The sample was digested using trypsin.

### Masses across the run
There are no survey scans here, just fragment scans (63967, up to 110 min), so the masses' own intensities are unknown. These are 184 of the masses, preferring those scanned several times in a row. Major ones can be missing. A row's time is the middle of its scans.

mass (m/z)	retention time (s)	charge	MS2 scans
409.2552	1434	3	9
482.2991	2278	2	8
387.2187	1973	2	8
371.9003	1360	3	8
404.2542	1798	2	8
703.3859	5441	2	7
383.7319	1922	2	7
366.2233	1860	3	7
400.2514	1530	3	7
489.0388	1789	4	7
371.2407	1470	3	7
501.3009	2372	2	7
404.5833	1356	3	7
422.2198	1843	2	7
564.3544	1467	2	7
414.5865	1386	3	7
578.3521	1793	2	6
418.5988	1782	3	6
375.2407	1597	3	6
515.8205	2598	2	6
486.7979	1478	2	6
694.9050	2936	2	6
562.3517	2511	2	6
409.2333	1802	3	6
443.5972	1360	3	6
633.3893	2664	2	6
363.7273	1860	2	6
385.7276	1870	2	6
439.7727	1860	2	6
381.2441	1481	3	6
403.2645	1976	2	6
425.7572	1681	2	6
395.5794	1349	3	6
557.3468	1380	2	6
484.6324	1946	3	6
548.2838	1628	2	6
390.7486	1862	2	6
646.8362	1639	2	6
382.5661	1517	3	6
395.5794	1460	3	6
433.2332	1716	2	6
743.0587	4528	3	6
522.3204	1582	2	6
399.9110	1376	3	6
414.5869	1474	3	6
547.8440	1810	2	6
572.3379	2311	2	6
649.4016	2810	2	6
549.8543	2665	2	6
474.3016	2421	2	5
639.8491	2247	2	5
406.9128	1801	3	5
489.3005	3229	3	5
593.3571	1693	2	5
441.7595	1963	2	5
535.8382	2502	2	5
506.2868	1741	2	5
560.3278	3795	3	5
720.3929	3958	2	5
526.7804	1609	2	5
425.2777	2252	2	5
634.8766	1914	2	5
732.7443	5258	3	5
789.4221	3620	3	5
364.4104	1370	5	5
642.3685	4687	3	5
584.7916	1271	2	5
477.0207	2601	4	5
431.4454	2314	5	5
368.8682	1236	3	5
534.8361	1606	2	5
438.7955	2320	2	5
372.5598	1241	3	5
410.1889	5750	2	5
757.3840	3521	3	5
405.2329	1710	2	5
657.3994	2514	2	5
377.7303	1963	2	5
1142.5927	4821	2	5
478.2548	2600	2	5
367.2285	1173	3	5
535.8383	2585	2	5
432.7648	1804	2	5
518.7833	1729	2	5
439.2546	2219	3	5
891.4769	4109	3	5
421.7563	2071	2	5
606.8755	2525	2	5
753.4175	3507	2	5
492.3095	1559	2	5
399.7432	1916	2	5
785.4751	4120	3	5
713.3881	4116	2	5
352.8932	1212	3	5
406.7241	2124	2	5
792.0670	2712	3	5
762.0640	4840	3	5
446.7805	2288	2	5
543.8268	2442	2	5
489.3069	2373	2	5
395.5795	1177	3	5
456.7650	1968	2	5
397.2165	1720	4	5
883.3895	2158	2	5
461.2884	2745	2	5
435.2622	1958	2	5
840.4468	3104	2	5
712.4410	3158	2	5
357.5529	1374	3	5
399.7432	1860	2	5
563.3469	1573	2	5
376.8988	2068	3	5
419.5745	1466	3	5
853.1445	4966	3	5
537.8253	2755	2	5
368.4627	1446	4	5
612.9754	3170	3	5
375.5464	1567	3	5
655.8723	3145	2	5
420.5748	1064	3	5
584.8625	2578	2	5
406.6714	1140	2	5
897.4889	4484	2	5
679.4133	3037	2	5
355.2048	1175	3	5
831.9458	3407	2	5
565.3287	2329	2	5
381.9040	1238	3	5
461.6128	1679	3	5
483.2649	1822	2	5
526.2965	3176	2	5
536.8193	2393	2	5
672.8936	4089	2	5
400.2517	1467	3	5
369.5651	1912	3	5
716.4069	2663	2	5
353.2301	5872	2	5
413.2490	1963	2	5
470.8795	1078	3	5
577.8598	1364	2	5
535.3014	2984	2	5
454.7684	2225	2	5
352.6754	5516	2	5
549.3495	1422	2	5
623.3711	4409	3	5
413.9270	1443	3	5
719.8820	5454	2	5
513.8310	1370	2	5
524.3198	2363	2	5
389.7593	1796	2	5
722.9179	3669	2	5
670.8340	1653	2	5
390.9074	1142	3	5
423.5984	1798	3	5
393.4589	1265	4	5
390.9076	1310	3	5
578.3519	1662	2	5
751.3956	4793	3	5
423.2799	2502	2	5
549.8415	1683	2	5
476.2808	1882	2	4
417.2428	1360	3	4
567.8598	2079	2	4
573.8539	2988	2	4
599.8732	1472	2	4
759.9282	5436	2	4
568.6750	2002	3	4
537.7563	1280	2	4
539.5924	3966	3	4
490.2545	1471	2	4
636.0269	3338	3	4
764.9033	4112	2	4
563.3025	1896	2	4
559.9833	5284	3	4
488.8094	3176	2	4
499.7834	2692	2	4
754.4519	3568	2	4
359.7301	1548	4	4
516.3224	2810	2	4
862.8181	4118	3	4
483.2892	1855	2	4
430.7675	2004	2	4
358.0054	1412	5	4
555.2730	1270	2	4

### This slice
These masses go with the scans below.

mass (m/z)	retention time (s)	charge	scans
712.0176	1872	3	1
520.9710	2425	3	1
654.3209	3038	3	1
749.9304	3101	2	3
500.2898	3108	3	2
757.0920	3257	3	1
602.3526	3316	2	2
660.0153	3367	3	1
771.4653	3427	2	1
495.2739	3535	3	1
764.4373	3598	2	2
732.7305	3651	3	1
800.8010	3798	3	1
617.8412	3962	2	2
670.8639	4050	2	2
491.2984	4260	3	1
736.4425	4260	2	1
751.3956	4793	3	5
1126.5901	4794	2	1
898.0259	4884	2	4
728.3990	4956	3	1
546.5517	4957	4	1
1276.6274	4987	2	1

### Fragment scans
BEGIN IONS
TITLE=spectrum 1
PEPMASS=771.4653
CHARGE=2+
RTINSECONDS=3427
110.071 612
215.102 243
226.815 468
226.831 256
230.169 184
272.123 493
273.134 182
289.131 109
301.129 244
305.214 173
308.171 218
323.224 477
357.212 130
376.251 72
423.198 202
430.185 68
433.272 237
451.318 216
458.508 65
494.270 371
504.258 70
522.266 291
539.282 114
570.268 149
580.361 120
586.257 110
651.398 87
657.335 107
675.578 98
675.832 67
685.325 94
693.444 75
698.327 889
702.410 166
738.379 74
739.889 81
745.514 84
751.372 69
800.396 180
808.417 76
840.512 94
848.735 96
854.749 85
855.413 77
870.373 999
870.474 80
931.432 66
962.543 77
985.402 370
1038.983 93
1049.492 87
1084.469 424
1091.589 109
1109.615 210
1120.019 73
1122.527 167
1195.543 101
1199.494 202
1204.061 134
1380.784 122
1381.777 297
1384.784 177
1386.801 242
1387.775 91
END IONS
Best candidate: no reliable match

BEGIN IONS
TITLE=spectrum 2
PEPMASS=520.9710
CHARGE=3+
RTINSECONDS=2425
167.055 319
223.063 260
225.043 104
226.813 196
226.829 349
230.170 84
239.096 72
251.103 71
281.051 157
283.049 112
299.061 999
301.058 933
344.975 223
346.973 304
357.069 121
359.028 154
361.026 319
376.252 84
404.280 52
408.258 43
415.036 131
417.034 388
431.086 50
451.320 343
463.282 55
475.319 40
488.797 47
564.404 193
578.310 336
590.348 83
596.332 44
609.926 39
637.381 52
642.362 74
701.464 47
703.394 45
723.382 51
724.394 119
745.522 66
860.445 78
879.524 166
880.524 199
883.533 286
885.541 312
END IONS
Best candidate: [TMTpro]-ASDPANHLK[TMTpro]
How sure: 90%
Annotated peaks: 451.320: y1, 564.404: y2, 701.464: y3, 408.258: y4 2+, 376.252: b1, 463.282: b2, 578.310: b3, 860.445: b6

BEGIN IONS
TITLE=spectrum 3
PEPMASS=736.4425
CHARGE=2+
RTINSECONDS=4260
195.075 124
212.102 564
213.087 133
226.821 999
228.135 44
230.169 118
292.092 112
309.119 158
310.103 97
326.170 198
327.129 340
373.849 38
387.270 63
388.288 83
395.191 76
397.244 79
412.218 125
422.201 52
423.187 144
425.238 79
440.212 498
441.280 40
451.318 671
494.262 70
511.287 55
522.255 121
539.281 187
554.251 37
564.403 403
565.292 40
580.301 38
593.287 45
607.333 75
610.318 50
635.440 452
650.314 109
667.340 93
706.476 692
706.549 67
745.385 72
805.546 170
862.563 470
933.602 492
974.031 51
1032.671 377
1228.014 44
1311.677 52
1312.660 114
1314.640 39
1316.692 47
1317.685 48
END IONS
Best candidate: NPDIVAGVAALK[TMTpro]
How sure: 99%
Annotated peaks: 451.318: y1, 564.403: y2, 635.440: y3, 706.476: y4, 805.546: y5, 862.563: y6, 933.602: y7, 1032.671: y8, 212.102: b2, 327.129: b3, 440.212: b4, 539.281: b5, 610.318: b6, 667.340: b7, 195.075: b2-NH3, 309.119: b3-H2O, 310.103: b3-NH3, 422.201: b4-H2O, 423.187: b4-NH3, 522.255: b5-NH3, 593.287: b6-NH3, 650.314: b7-NH3, 412.218: a4, 511.287: a5, 213.087: internal PD, 228.135: internal VAG, 326.170: internal PDI, 425.238: internal PDIV

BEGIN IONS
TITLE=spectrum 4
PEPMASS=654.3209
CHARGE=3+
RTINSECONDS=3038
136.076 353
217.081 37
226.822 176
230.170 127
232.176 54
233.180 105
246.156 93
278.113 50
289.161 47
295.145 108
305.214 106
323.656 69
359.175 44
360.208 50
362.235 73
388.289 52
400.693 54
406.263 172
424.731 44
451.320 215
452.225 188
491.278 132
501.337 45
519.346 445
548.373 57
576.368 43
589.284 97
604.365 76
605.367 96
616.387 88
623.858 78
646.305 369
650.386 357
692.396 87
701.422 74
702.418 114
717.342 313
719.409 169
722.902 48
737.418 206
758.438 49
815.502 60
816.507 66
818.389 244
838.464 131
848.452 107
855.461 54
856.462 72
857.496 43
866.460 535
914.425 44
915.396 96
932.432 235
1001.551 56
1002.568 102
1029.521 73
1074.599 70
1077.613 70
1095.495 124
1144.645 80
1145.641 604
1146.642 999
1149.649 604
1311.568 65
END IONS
Best candidate: [TMTpro]-TLMSEYNTAGHYNR
How sure: 99%
Annotated peaks: 289.161: y2, 452.225: y3, 589.284: y4, 295.145: y4 2+, 646.305: y5, 323.656: y5 2+, 717.342: y6, 359.175: y6 2+, 818.389: y7, 932.432: y8, 1095.495: y9, 1311.568: y11, 406.263: b1, 519.346: b2, 650.386: b3, 737.418: b4, 866.460: b5, 1029.521: b6, 400.693: y7-H2O 2+, 914.425: y8-H2O, 501.337: b2-H2O, 719.409: b4-H2O, 848.452: b5-H2O, 838.464: a5, 217.081: internal SE, 278.113: internal YN, 136.076: Y immonium, 305.214: intact tag

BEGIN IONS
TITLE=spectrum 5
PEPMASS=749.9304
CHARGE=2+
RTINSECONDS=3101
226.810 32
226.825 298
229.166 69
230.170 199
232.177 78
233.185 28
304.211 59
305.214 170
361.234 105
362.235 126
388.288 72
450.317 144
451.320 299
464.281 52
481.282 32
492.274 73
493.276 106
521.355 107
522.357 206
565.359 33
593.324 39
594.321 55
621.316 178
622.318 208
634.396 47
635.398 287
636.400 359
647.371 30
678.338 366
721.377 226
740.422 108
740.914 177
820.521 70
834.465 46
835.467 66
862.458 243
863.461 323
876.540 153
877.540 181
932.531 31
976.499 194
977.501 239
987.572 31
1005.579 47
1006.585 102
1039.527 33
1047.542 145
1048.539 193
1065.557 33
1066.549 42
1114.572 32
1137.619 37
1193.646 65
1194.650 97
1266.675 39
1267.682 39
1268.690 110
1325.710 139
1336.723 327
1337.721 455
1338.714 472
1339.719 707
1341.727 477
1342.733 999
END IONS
Best candidate: [TMTpro]-GMEGAINAK[TMTpro]
How sure: 99%
Annotated peaks: 451.320: y1, 522.357: y2, 636.400: y3, 820.521: y5, 877.540: y6, 1006.585: y7, 1137.619: y8, 362.235: b1, 493.276: b2, 622.318: b3, 863.461: b6, 977.501: b7, 1048.539: b8, 594.321: a3, 835.467: a6, 305.214: intact tag

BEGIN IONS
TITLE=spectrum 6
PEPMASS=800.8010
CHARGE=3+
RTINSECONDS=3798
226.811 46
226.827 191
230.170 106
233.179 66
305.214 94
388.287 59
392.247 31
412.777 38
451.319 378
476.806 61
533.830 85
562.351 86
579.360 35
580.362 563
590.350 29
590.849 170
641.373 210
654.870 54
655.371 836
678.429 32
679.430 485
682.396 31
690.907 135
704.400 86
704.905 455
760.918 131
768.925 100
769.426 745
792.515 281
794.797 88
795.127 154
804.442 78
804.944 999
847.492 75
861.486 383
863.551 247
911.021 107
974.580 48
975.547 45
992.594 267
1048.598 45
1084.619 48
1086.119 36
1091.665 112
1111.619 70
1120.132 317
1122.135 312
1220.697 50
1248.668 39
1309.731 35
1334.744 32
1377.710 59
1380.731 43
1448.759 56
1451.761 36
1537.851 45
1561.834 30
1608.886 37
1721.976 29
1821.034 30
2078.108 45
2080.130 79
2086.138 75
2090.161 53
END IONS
Best candidate: [TMTpro]-SK[TMTpro]GANNEVEALVEK[TMTpro]
How sure: 99%
Annotated peaks: 451.319: y1, 580.362: y2, 679.430: y3, 792.515: y4, 863.551: y5, 992.594: y6, 1091.665: y7, 1220.697: y8, 1334.744: y9, 392.247: b1, 412.777: b2 2+, 476.806: b4 2+, 533.830: b5 2+, 590.849: b6 2+, 1309.731: b7, 655.371: b7 2+, 704.905: b8 2+, 1537.851: b9, 769.426: b9 2+, 1608.886: b10, 804.944: b10 2+, 1721.976: b11, 861.486: b11 2+, 1821.034: b12, 911.021: b12 2+, 975.547: b13 2+, 562.351: y2-H2O, 974.580: y6-H2O, 760.918: b9-NH3 2+, 794.797: parent-H2O 3+, 795.127: parent-NH3 3+, 305.214: intact tag

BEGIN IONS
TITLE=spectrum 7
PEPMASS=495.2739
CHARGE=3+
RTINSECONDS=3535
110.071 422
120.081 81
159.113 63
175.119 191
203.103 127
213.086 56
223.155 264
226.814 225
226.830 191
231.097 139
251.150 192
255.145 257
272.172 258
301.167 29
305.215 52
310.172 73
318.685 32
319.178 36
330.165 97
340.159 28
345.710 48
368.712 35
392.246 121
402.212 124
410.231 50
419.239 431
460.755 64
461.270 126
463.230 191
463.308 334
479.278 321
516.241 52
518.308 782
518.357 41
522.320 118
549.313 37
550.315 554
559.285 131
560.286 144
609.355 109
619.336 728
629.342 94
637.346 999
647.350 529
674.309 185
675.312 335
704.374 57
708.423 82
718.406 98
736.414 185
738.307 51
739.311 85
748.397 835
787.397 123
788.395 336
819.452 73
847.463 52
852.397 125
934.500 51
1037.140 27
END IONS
Best candidate: [TMTpro]-SSASVTEVFPR
How sure: 99%
Annotated peaks: 175.119: y1, 272.172: y2, 419.239: y3, 518.308: y4, 647.350: y5, 748.397: y6, 847.463: y7, 934.500: y8, 392.246: b1, 479.278: b2, 550.315: b3, 637.346: b4, 736.414: b5, 255.145: y2-NH3, 402.212: y3-NH3, 629.342: y5-H2O, 461.270: b2-H2O, 619.336: b4-H2O, 718.406: b5-H2O, 819.452: b6-H2O, 522.320: a3, 609.355: a4, 708.423: a5, 203.103: internal TE-CO, 213.086: internal TE-H2O, 231.097: internal TE, 330.165: internal VTE, 120.081: F immonium, 305.215: intact tag

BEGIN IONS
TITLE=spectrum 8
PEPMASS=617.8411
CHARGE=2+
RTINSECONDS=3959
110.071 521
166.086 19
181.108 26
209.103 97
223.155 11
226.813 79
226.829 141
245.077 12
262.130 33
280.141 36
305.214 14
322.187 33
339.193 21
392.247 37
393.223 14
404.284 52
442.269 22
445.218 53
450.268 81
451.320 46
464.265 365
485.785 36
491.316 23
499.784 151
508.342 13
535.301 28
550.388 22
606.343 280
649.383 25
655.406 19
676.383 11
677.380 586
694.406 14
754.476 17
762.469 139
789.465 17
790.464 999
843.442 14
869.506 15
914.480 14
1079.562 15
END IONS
Best candidate: [TMTpro]-SVDALHAAF
How sure: 99%
Annotated peaks: 166.086: y1, 445.218: y4, 843.442: y8, 392.247: b1, 491.316: b2, 606.343: b3, 677.380: b4, 790.464: b5, 464.265: b6 2+, 499.784: b7 2+, 535.301: b8 2+, 649.383: a4, 762.469: a5, 181.108: internal HA-CO, 209.103: internal HA, 280.141: internal HAA, 322.187: internal ALH, 393.223: internal ALHA, 110.071: H immonium, 305.214: intact tag

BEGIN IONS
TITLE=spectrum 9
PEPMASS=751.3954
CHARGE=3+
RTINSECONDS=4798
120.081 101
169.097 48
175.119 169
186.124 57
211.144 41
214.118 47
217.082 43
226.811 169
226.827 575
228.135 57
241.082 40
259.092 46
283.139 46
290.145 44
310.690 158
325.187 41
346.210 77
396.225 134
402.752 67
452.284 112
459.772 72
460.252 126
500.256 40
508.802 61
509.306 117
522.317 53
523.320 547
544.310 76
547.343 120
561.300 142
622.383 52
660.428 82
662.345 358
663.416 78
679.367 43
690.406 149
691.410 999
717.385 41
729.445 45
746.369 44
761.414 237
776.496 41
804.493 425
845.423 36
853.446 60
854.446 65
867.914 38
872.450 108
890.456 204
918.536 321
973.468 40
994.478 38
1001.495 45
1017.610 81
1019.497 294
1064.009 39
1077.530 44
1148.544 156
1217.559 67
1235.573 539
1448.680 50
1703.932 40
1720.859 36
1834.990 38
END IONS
Best candidate: [TMTpro]-FAPALNVSEEEVTTGLDR
How sure: 99%
Annotated peaks: 175.119: y1, 290.145: y2, 460.252: y4, 561.300: y5, 662.345: y6, 761.414: y7, 890.456: y8, 1019.497: y9, 1148.544: y10, 1235.573: y11, 1448.680: y13, 452.284: b1, 523.320: b2, 691.410: b4, 804.493: b5, 918.536: b6, 1017.610: b7, 872.450: y8-H2O, 1001.495: y9-H2O, 1217.559: y11-H2O, 663.416: a4, 776.496: a5, 169.097: internal AP, 186.124: internal NV-CO, 214.118: internal NV, 217.082: internal SE, 228.135: internal LN, 241.082: internal EE-H2O, 259.092: internal EE, 396.225: internal PALN, 120.081: F immonium

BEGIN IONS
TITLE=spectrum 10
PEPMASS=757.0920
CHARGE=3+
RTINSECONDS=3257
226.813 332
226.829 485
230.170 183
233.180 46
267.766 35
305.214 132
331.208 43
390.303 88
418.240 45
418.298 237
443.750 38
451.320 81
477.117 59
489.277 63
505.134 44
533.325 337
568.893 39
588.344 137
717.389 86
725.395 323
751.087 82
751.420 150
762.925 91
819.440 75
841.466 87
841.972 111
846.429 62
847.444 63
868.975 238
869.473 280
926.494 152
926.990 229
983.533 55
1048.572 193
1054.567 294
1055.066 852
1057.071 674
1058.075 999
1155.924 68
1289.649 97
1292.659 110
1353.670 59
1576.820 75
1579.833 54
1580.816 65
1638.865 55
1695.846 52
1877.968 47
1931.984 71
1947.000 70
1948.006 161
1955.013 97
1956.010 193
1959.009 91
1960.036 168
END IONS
Best candidate: [TMTpro]-IDVNGTSK[TMTpro]EEVASGVR
How sure: 99%
Annotated peaks: 331.208: y3, 418.240: y4, 489.277: y5, 588.344: y6, 717.389: y7, 846.429: y8, 819.440: y13 2+, 868.975: y14 2+, 926.494: y15 2+, 418.298: b1, 533.325: b2, 841.466: b10 2+, 725.395: y11-NH3 2+, 390.303: a1, 751.087: parent-H2O 3+, 751.420: parent-NH3 3+, 305.214: intact tag, 841.972: b10 2+ iso1, 869.473: y14 2+ iso1, 926.990: y15 2+ iso1

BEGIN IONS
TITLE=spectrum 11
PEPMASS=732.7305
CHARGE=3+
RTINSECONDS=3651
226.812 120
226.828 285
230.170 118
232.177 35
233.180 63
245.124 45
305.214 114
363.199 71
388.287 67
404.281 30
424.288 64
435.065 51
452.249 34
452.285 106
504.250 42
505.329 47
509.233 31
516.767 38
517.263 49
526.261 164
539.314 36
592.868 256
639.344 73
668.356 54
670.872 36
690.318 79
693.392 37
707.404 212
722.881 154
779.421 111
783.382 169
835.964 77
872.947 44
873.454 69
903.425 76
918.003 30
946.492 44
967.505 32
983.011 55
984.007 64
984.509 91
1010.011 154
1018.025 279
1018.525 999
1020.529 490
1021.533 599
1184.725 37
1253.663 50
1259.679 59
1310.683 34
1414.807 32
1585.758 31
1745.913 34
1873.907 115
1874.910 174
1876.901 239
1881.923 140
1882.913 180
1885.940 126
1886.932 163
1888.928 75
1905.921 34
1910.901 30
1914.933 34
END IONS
Best candidate: [TMTpro]-FSEDNDK[TMTpro]LIYTSR
How sure: 99%
Annotated peaks: 363.199: y3, 526.261: y4, 639.344: y5, 1184.725: y7, 592.868: y7 2+, 707.404: y9 2+, 872.947: y12 2+, 452.285: b1, 539.314: b2, 668.356: b3, 783.382: b4, 722.881: b7 2+, 779.421: b8 2+, 835.964: b9 2+, 245.124: y2-NH3, 509.233: y4-NH3, 424.288: a1, 305.214: intact tag, 873.454: y12 2+ iso1
Probable co-eluting peptide: [TMTpro]-M[Oxidation]IQEQTMLNVADNSGAR [z=3] - 504.250: y5, 690.318: y7, 693.392: b3, 903.425: y9

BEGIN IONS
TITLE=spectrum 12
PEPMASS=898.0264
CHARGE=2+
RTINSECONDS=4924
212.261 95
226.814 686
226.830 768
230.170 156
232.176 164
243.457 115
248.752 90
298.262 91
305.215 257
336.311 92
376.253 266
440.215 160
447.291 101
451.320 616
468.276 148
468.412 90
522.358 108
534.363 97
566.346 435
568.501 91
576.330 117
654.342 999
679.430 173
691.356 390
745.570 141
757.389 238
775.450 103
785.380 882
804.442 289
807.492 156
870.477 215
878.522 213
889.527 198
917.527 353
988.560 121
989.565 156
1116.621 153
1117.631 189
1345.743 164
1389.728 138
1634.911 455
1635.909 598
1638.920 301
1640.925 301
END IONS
Best candidate: [TMTpro]-AAEDLLAQIDK[TMTpro]
How sure: 99%
Annotated peaks: 451.320: y1, 566.346: y2, 679.430: y3, 807.492: y4, 878.522: y5, 376.253: b1, 447.291: b2, 576.330: b3, 691.356: b4, 804.442: b5, 917.527: b6, 988.560: b7, 1116.621: b8, 889.527: a6, 305.215: intact tag, 1117.631: b8 iso1

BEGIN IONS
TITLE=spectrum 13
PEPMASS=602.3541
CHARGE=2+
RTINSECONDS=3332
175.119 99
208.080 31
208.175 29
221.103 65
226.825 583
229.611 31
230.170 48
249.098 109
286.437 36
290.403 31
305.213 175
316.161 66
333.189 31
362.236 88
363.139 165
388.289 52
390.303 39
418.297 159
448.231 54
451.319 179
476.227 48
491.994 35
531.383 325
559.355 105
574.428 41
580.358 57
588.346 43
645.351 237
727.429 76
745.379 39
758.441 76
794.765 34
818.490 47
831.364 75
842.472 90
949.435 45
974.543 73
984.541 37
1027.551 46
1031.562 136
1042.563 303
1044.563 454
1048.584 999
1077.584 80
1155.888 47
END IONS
Best candidate: [TMTpro]-GPGELLGTR
How sure: 90%
Annotated peaks: 175.119: y1, 333.189: y3, 559.355: y5, 842.472: y8, 362.236: b1, 645.351: b4, 758.441: b5, 316.161: y3-NH3, 305.213: intact tag

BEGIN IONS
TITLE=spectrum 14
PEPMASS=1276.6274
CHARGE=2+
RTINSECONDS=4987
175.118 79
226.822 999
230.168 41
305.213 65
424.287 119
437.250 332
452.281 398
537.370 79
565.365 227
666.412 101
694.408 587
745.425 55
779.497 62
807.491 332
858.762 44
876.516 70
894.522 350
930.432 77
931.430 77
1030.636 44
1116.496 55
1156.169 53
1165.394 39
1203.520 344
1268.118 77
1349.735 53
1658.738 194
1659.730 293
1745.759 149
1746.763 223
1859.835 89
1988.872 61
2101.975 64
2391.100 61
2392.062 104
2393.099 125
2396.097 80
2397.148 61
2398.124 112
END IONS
Best candidate: [TMTpro]-FLEISPGSVDSGEFSSGDYVR
How sure: 99%
Annotated peaks: 175.118: y1, 437.250: y3, 930.432: y8, 1116.496: y10, 1203.520: y11, 1658.738: y16, 1745.759: y17, 452.281: b1, 565.365: b2, 694.408: b3, 807.491: b4, 894.522: b5, 1349.735: b10, 876.516: b5-H2O, 424.287: a1, 537.370: a2, 666.412: a3, 779.497: a4, 1268.118: parent-NH3 2+, 305.213: intact tag, 931.430: y8 iso1, 1659.730: y16 iso1, 1746.763: y17 iso1

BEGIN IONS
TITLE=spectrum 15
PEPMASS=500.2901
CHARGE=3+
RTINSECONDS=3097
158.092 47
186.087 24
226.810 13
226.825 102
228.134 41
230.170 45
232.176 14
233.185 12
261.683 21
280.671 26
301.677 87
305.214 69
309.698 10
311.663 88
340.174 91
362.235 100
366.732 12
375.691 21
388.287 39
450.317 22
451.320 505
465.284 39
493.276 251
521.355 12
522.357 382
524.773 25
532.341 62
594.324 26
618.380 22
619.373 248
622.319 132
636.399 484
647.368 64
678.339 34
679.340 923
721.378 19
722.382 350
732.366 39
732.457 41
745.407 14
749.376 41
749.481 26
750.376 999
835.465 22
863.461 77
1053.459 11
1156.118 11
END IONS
The same neutral mass as scan 5, at another charge and at about the same time. Recurring here: that scan's b1, b2, b3, b6, y1, y2 and y3.
Best candidate: [TMTpro]-GMEGAINAK[TMTpro]
How sure: 99%
Annotated peaks: 451.320: y1, 522.357: y2, 261.683: y2 2+, 636.399: y3, 749.481: y4, 362.235: b1, 493.276: b2, 622.319: b3, 679.340: b4, 750.376: b5, 863.461: b6, 619.373: y3-NH3, 732.457: y4-NH3, 366.732: y4-NH3 2+, 732.366: b5-H2O, 465.284: a2, 594.324: a3, 722.382: a5, 835.465: a6, 158.092: internal NA-CO, 186.087: internal NA, 228.134: internal IN, 305.214: intact tag

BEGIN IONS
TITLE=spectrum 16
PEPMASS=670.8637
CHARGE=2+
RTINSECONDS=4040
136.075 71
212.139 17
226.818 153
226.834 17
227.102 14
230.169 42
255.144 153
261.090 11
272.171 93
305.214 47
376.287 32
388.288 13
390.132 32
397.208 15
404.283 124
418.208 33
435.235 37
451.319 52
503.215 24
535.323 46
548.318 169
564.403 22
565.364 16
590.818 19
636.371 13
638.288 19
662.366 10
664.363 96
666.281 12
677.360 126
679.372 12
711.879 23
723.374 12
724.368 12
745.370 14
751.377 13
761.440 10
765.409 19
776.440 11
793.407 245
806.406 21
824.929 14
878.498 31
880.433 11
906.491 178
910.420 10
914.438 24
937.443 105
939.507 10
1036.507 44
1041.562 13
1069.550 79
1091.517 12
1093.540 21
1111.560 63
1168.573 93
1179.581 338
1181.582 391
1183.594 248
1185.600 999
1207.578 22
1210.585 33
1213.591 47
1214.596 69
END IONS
Best candidate: [TMTpro]-VMEELYPR
How sure: 99%
Annotated peaks: 272.171: y2, 435.235: y3, 548.318: y4, 677.360: y5, 806.406: y6, 937.443: y7, 404.283: b1, 535.323: b2, 664.363: b3, 793.407: b4, 906.491: b5, 1069.550: b6, 255.144: y2-NH3, 418.208: y3-NH3, 376.287: a1, 636.371: a3, 765.409: a4, 878.498: a5, 1041.562: a6, 390.132: internal MEE, 503.215: internal MEEL, 136.075: Y immonium, 305.214: intact tag

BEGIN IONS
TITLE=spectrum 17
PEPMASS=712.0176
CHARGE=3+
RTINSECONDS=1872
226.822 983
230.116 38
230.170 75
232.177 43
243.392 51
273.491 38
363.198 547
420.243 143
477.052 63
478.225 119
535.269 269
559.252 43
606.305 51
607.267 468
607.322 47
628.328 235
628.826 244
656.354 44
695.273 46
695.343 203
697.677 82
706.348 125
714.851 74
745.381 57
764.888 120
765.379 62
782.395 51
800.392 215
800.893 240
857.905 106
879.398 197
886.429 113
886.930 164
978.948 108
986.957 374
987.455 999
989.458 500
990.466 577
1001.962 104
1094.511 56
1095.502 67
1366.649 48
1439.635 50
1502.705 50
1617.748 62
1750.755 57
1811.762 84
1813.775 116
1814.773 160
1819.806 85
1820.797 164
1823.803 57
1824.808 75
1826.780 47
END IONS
Best candidate: [TMTpro]-DDATGN[Deamidated]K[TMTpro]TDEDSTR
How sure: 98%
Annotated peaks: 363.198: y3, 478.225: y4, 607.267: y5, 628.328: y8 2+, 800.392: y12 2+, 857.905: y13 2+, 420.243: b1, 535.269: b2, 606.305: b3, 879.398: b6, 656.354: b7 2+, 886.429: b11 2+, 706.348: parent-NH3 3+, 628.826: y8 2+ iso1, 800.893: y12 2+ iso1, 886.930: b11 2+ iso1

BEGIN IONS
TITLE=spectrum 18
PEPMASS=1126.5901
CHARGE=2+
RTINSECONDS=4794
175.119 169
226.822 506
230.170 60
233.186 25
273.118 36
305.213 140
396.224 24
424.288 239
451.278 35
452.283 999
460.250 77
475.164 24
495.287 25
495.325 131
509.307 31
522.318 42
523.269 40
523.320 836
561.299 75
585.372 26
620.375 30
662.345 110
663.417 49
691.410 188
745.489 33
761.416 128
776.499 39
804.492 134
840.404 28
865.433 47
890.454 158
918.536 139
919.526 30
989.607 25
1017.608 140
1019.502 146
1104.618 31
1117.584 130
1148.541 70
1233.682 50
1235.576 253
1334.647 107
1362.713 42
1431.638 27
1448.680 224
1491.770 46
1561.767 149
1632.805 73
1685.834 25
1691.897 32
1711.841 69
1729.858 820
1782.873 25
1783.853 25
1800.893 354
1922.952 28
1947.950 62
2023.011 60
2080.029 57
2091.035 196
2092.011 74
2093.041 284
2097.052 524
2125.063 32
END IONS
Same neutral mass as scan 9, in a different charge state and at about the same time. The peaks in common include that scan's y5, y6, y7, y8, y9, y10, y11 and y13.
Best candidate: [TMTpro]-FAPALNVSEEEVTTGLDR
How sure: 99%
Annotated peaks: 175.119: y1, 460.250: y4, 561.299: y5, 662.345: y6, 761.416: y7, 890.454: y8, 1019.502: y9, 1148.541: y10, 1235.576: y11, 1334.647: y12, 1448.680: y13, 1561.767: y14, 1632.805: y15, 1729.858: y16, 865.433: y16 2+, 1800.893: y17, 452.283: b1, 523.320: b2, 620.375: b3, 691.410: b4, 804.492: b5, 918.536: b6, 1017.608: b7, 1233.682: b9, 1362.713: b10, 1491.770: b11, 1691.897: b13, 273.118: y2-NH3, 1711.841: y16-H2O, 1782.873: y17-H2O, 1783.853: y17-NH3, 424.288: a1, 495.325: a2, 663.417: a4, 776.499: a5, 989.607: a7, 1117.584: parent-H2O 2+, 396.224: internal PALN, 475.164: internal SEEE, 305.213: intact tag

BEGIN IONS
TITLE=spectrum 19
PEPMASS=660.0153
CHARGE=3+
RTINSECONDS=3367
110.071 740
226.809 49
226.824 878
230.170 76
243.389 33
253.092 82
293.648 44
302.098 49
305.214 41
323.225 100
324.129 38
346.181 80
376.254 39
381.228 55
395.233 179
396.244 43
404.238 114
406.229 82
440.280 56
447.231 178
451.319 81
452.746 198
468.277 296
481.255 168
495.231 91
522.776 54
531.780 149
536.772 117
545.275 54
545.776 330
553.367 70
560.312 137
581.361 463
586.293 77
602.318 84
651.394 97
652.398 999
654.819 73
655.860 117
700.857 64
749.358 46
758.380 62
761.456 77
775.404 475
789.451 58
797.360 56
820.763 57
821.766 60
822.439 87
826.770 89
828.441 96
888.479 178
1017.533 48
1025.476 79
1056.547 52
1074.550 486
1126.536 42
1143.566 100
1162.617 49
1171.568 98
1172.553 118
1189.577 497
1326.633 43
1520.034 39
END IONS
Best candidate: [TMTpro]-YLAHN[Deamidated]GEINTITGNR
How sure: 99%
Annotated peaks: 346.181: y3, 447.231: y4, 560.312: y5, 775.404: y7, 888.479: y8, 1017.533: y9, 1074.550: y10, 1189.577: y11, 1326.633: y12, 468.277: b1, 581.361: b2, 652.398: b3, 789.451: b4, 395.233: b4 2+, 452.746: b5 2+, 481.255: b6 2+, 545.776: b7 2+, 602.318: b8 2+, 758.380: y7-NH3, 1056.547: y10-H2O, 1171.568: y11-H2O, 1172.553: y11-NH3, 586.293: y11-H2O 2+, 654.819: y12-H2O 2+, 536.772: b7-H2O 2+, 700.857: b10-H2O 2+, 440.280: a1, 553.367: a2, 761.456: a4, 253.092: internal HN[Deamidated], 302.098: internal N[Deamidated]GE, 324.129: internal AHN[Deamidated], 110.071: H immonium, 305.214: intact tag

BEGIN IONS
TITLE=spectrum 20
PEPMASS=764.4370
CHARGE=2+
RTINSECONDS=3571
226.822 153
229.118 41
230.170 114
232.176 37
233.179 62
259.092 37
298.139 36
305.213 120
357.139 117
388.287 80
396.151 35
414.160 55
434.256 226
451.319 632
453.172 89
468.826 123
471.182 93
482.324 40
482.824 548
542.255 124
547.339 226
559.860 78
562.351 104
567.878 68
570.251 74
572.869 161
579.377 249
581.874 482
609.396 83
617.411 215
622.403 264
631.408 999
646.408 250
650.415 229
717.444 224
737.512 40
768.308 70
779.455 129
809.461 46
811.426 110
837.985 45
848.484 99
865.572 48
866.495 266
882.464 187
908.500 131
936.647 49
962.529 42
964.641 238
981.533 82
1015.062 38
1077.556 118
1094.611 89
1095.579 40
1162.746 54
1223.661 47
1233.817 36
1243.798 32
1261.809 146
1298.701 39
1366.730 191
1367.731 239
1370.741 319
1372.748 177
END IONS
Best candidate: [TMTpro]-ELVAMNDK[TMTpro]
How sure: 99%
Annotated peaks: 451.319: y1, 811.426: y4, 882.464: y5, 981.533: y6, 1094.611: y7, 434.256: b1, 547.339: b2, 646.408: b3, 717.444: b4, 848.484: b5, 962.529: b6, 1077.556: b7, 305.213: intact tag

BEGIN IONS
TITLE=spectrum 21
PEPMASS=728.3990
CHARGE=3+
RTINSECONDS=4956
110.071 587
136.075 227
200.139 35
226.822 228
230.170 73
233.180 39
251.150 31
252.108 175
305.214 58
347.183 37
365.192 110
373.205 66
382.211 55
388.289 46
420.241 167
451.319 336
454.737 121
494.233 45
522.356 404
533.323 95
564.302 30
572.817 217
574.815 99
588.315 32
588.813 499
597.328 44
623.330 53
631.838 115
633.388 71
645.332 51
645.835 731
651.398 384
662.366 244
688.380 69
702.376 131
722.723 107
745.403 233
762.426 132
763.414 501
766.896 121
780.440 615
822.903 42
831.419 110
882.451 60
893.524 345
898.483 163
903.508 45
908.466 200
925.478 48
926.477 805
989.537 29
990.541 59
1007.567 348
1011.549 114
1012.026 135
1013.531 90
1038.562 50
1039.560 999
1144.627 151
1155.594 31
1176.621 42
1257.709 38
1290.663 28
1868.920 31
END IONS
Best candidate: [TMTpro]-DLETYLHNIEEAK[TMTpro]
How sure: 99%
Annotated peaks: 451.319: y1, 522.356: y2, 651.398: y3, 780.440: y4, 893.524: y5, 1007.567: y6, 1144.627: y7, 572.817: y7 2+, 1257.709: y8, 420.241: b1, 533.323: b2, 662.366: b3, 763.414: b4, 926.477: b5, 1039.560: b6, 1176.621: b7, 588.813: b7 2+, 1290.663: b8, 645.835: b8 2+, 702.376: b9 2+, 766.896: b10 2+, 831.419: b11 2+, 633.388: y3-H2O, 762.426: y4-H2O, 382.211: y4-NH3 2+, 990.541: y6-NH3, 564.302: y7-NH3 2+, 745.403: b4-H2O, 908.466: b5-H2O, 822.903: b11-NH3 2+, 898.483: a5, 722.723: parent-NH3 3+, 251.150: internal LH, 252.108: internal HN, 365.192: internal LHN, 494.233: internal HNIE, 110.071: H immonium, 136.075: Y immonium, 305.214: intact tag

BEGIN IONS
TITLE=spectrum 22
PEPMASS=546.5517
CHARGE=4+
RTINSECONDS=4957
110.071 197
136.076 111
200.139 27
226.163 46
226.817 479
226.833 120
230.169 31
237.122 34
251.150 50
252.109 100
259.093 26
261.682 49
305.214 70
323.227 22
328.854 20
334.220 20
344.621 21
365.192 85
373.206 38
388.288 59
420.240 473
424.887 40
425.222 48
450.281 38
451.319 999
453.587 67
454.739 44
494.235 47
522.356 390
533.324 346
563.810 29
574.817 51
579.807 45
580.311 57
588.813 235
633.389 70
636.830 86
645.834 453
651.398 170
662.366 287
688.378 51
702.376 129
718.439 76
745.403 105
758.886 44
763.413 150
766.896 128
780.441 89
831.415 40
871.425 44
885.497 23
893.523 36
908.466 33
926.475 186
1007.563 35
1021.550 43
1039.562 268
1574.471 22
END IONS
Same neutral mass as scan 21, at another charge and at about the same time. Shared peaks include that scan's b10 2+, b11 2+, y1, y2, y3, y4, y5 and y6.
Best candidate: [TMTpro]-DLETYLHNIEEAK[TMTpro]
How sure: 99%
Annotated peaks: 451.319: y1, 226.163: y1 2+, 522.356: y2, 261.682: y2 2+, 651.398: y3, 780.441: y4, 893.523: y5, 1007.563: y6, 420.240: b1, 533.324: b2, 662.366: b3, 763.413: b4, 926.475: b5, 1039.562: b6, 588.813: b7 2+, 645.834: b8 2+, 702.376: b9 2+, 766.896: b10 2+, 831.415: b11 2+, 633.389: y3-H2O, 563.810: y7-H2O 2+, 745.403: b4-H2O, 908.466: b5-H2O, 1021.550: b6-H2O, 579.807: b7-H2O 2+, 636.830: b8-H2O 2+, 251.150: internal LH, 252.109: internal HN, 259.093: internal EE, 365.192: internal LHN, 494.235: internal HNIE, 110.071: H immonium, 136.076: Y immonium, 305.214: intact tag, 580.311: b7-H2O 2+ iso1

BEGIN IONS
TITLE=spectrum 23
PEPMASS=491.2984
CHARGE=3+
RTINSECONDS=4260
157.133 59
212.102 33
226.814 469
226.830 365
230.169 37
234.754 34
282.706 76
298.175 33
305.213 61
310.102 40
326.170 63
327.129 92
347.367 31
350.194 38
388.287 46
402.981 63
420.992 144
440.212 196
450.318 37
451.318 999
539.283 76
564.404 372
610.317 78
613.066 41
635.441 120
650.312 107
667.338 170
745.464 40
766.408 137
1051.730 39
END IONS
The same neutral mass as scan 3, at another charge and at about the same time. Recurring here: that scan's b3, b4, b5, b6, b7, y1, y2 and y3.
Best candidate: NPDIVAGVAALK[TMTpro]
How sure: 99%
Annotated peaks: 451.318: y1, 564.404: y2, 282.706: y2 2+, 635.441: y3, 212.102: b2, 327.129: b3, 440.212: b4, 539.283: b5, 610.317: b6, 667.338: b7, 766.408: b8, 310.102: b3-NH3, 650.312: b7-NH3, 326.170: internal PDI, 305.213: intact tag

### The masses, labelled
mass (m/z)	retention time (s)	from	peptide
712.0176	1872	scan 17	[TMTpro]-DDATGN[Deamidated]K[TMTpro]TDEDSTR
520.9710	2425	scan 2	[TMTpro]-ASDPANHLK[TMTpro]
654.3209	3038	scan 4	[TMTpro]-TLMSEYNTAGHYNR
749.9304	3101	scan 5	[TMTpro]-GMEGAINAK[TMTpro]
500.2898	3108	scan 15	[TMTpro]-GMEGAINAK[TMTpro]
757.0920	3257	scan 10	[TMTpro]-IDVNGTSK[TMTpro]EEVASGVR
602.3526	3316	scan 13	[TMTpro]-GPGELLGTR
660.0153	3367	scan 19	[TMTpro]-YLAHN[Deamidated]GEINTITGNR
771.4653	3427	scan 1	unassigned
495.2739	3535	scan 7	[TMTpro]-SSASVTEVFPR
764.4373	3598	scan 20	[TMTpro]-ELVAMNDK[TMTpro]
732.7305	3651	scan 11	[TMTpro]-FSEDNDK[TMTpro]LIYTSR
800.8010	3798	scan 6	[TMTpro]-SK[TMTpro]GANNEVEALVEK[TMTpro]
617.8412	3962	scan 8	[TMTpro]-SVDALHAAF
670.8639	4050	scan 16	[TMTpro]-VMEELYPR
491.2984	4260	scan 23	NPDIVAGVAALK[TMTpro]
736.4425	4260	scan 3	NPDIVAGVAALK[TMTpro]
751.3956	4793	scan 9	[TMTpro]-FAPALNVSEEEVTTGLDR
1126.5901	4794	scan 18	[TMTpro]-FAPALNVSEEEVTTGLDR
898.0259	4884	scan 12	[TMTpro]-AAEDLLAQIDK[TMTpro]
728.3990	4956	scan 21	[TMTpro]-DLETYLHNIEEAK[TMTpro]
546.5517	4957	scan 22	[TMTpro]-DLETYLHNIEEAK[TMTpro]
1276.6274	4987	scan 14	[TMTpro]-FLEISPGSVDSGEFSSGDYVR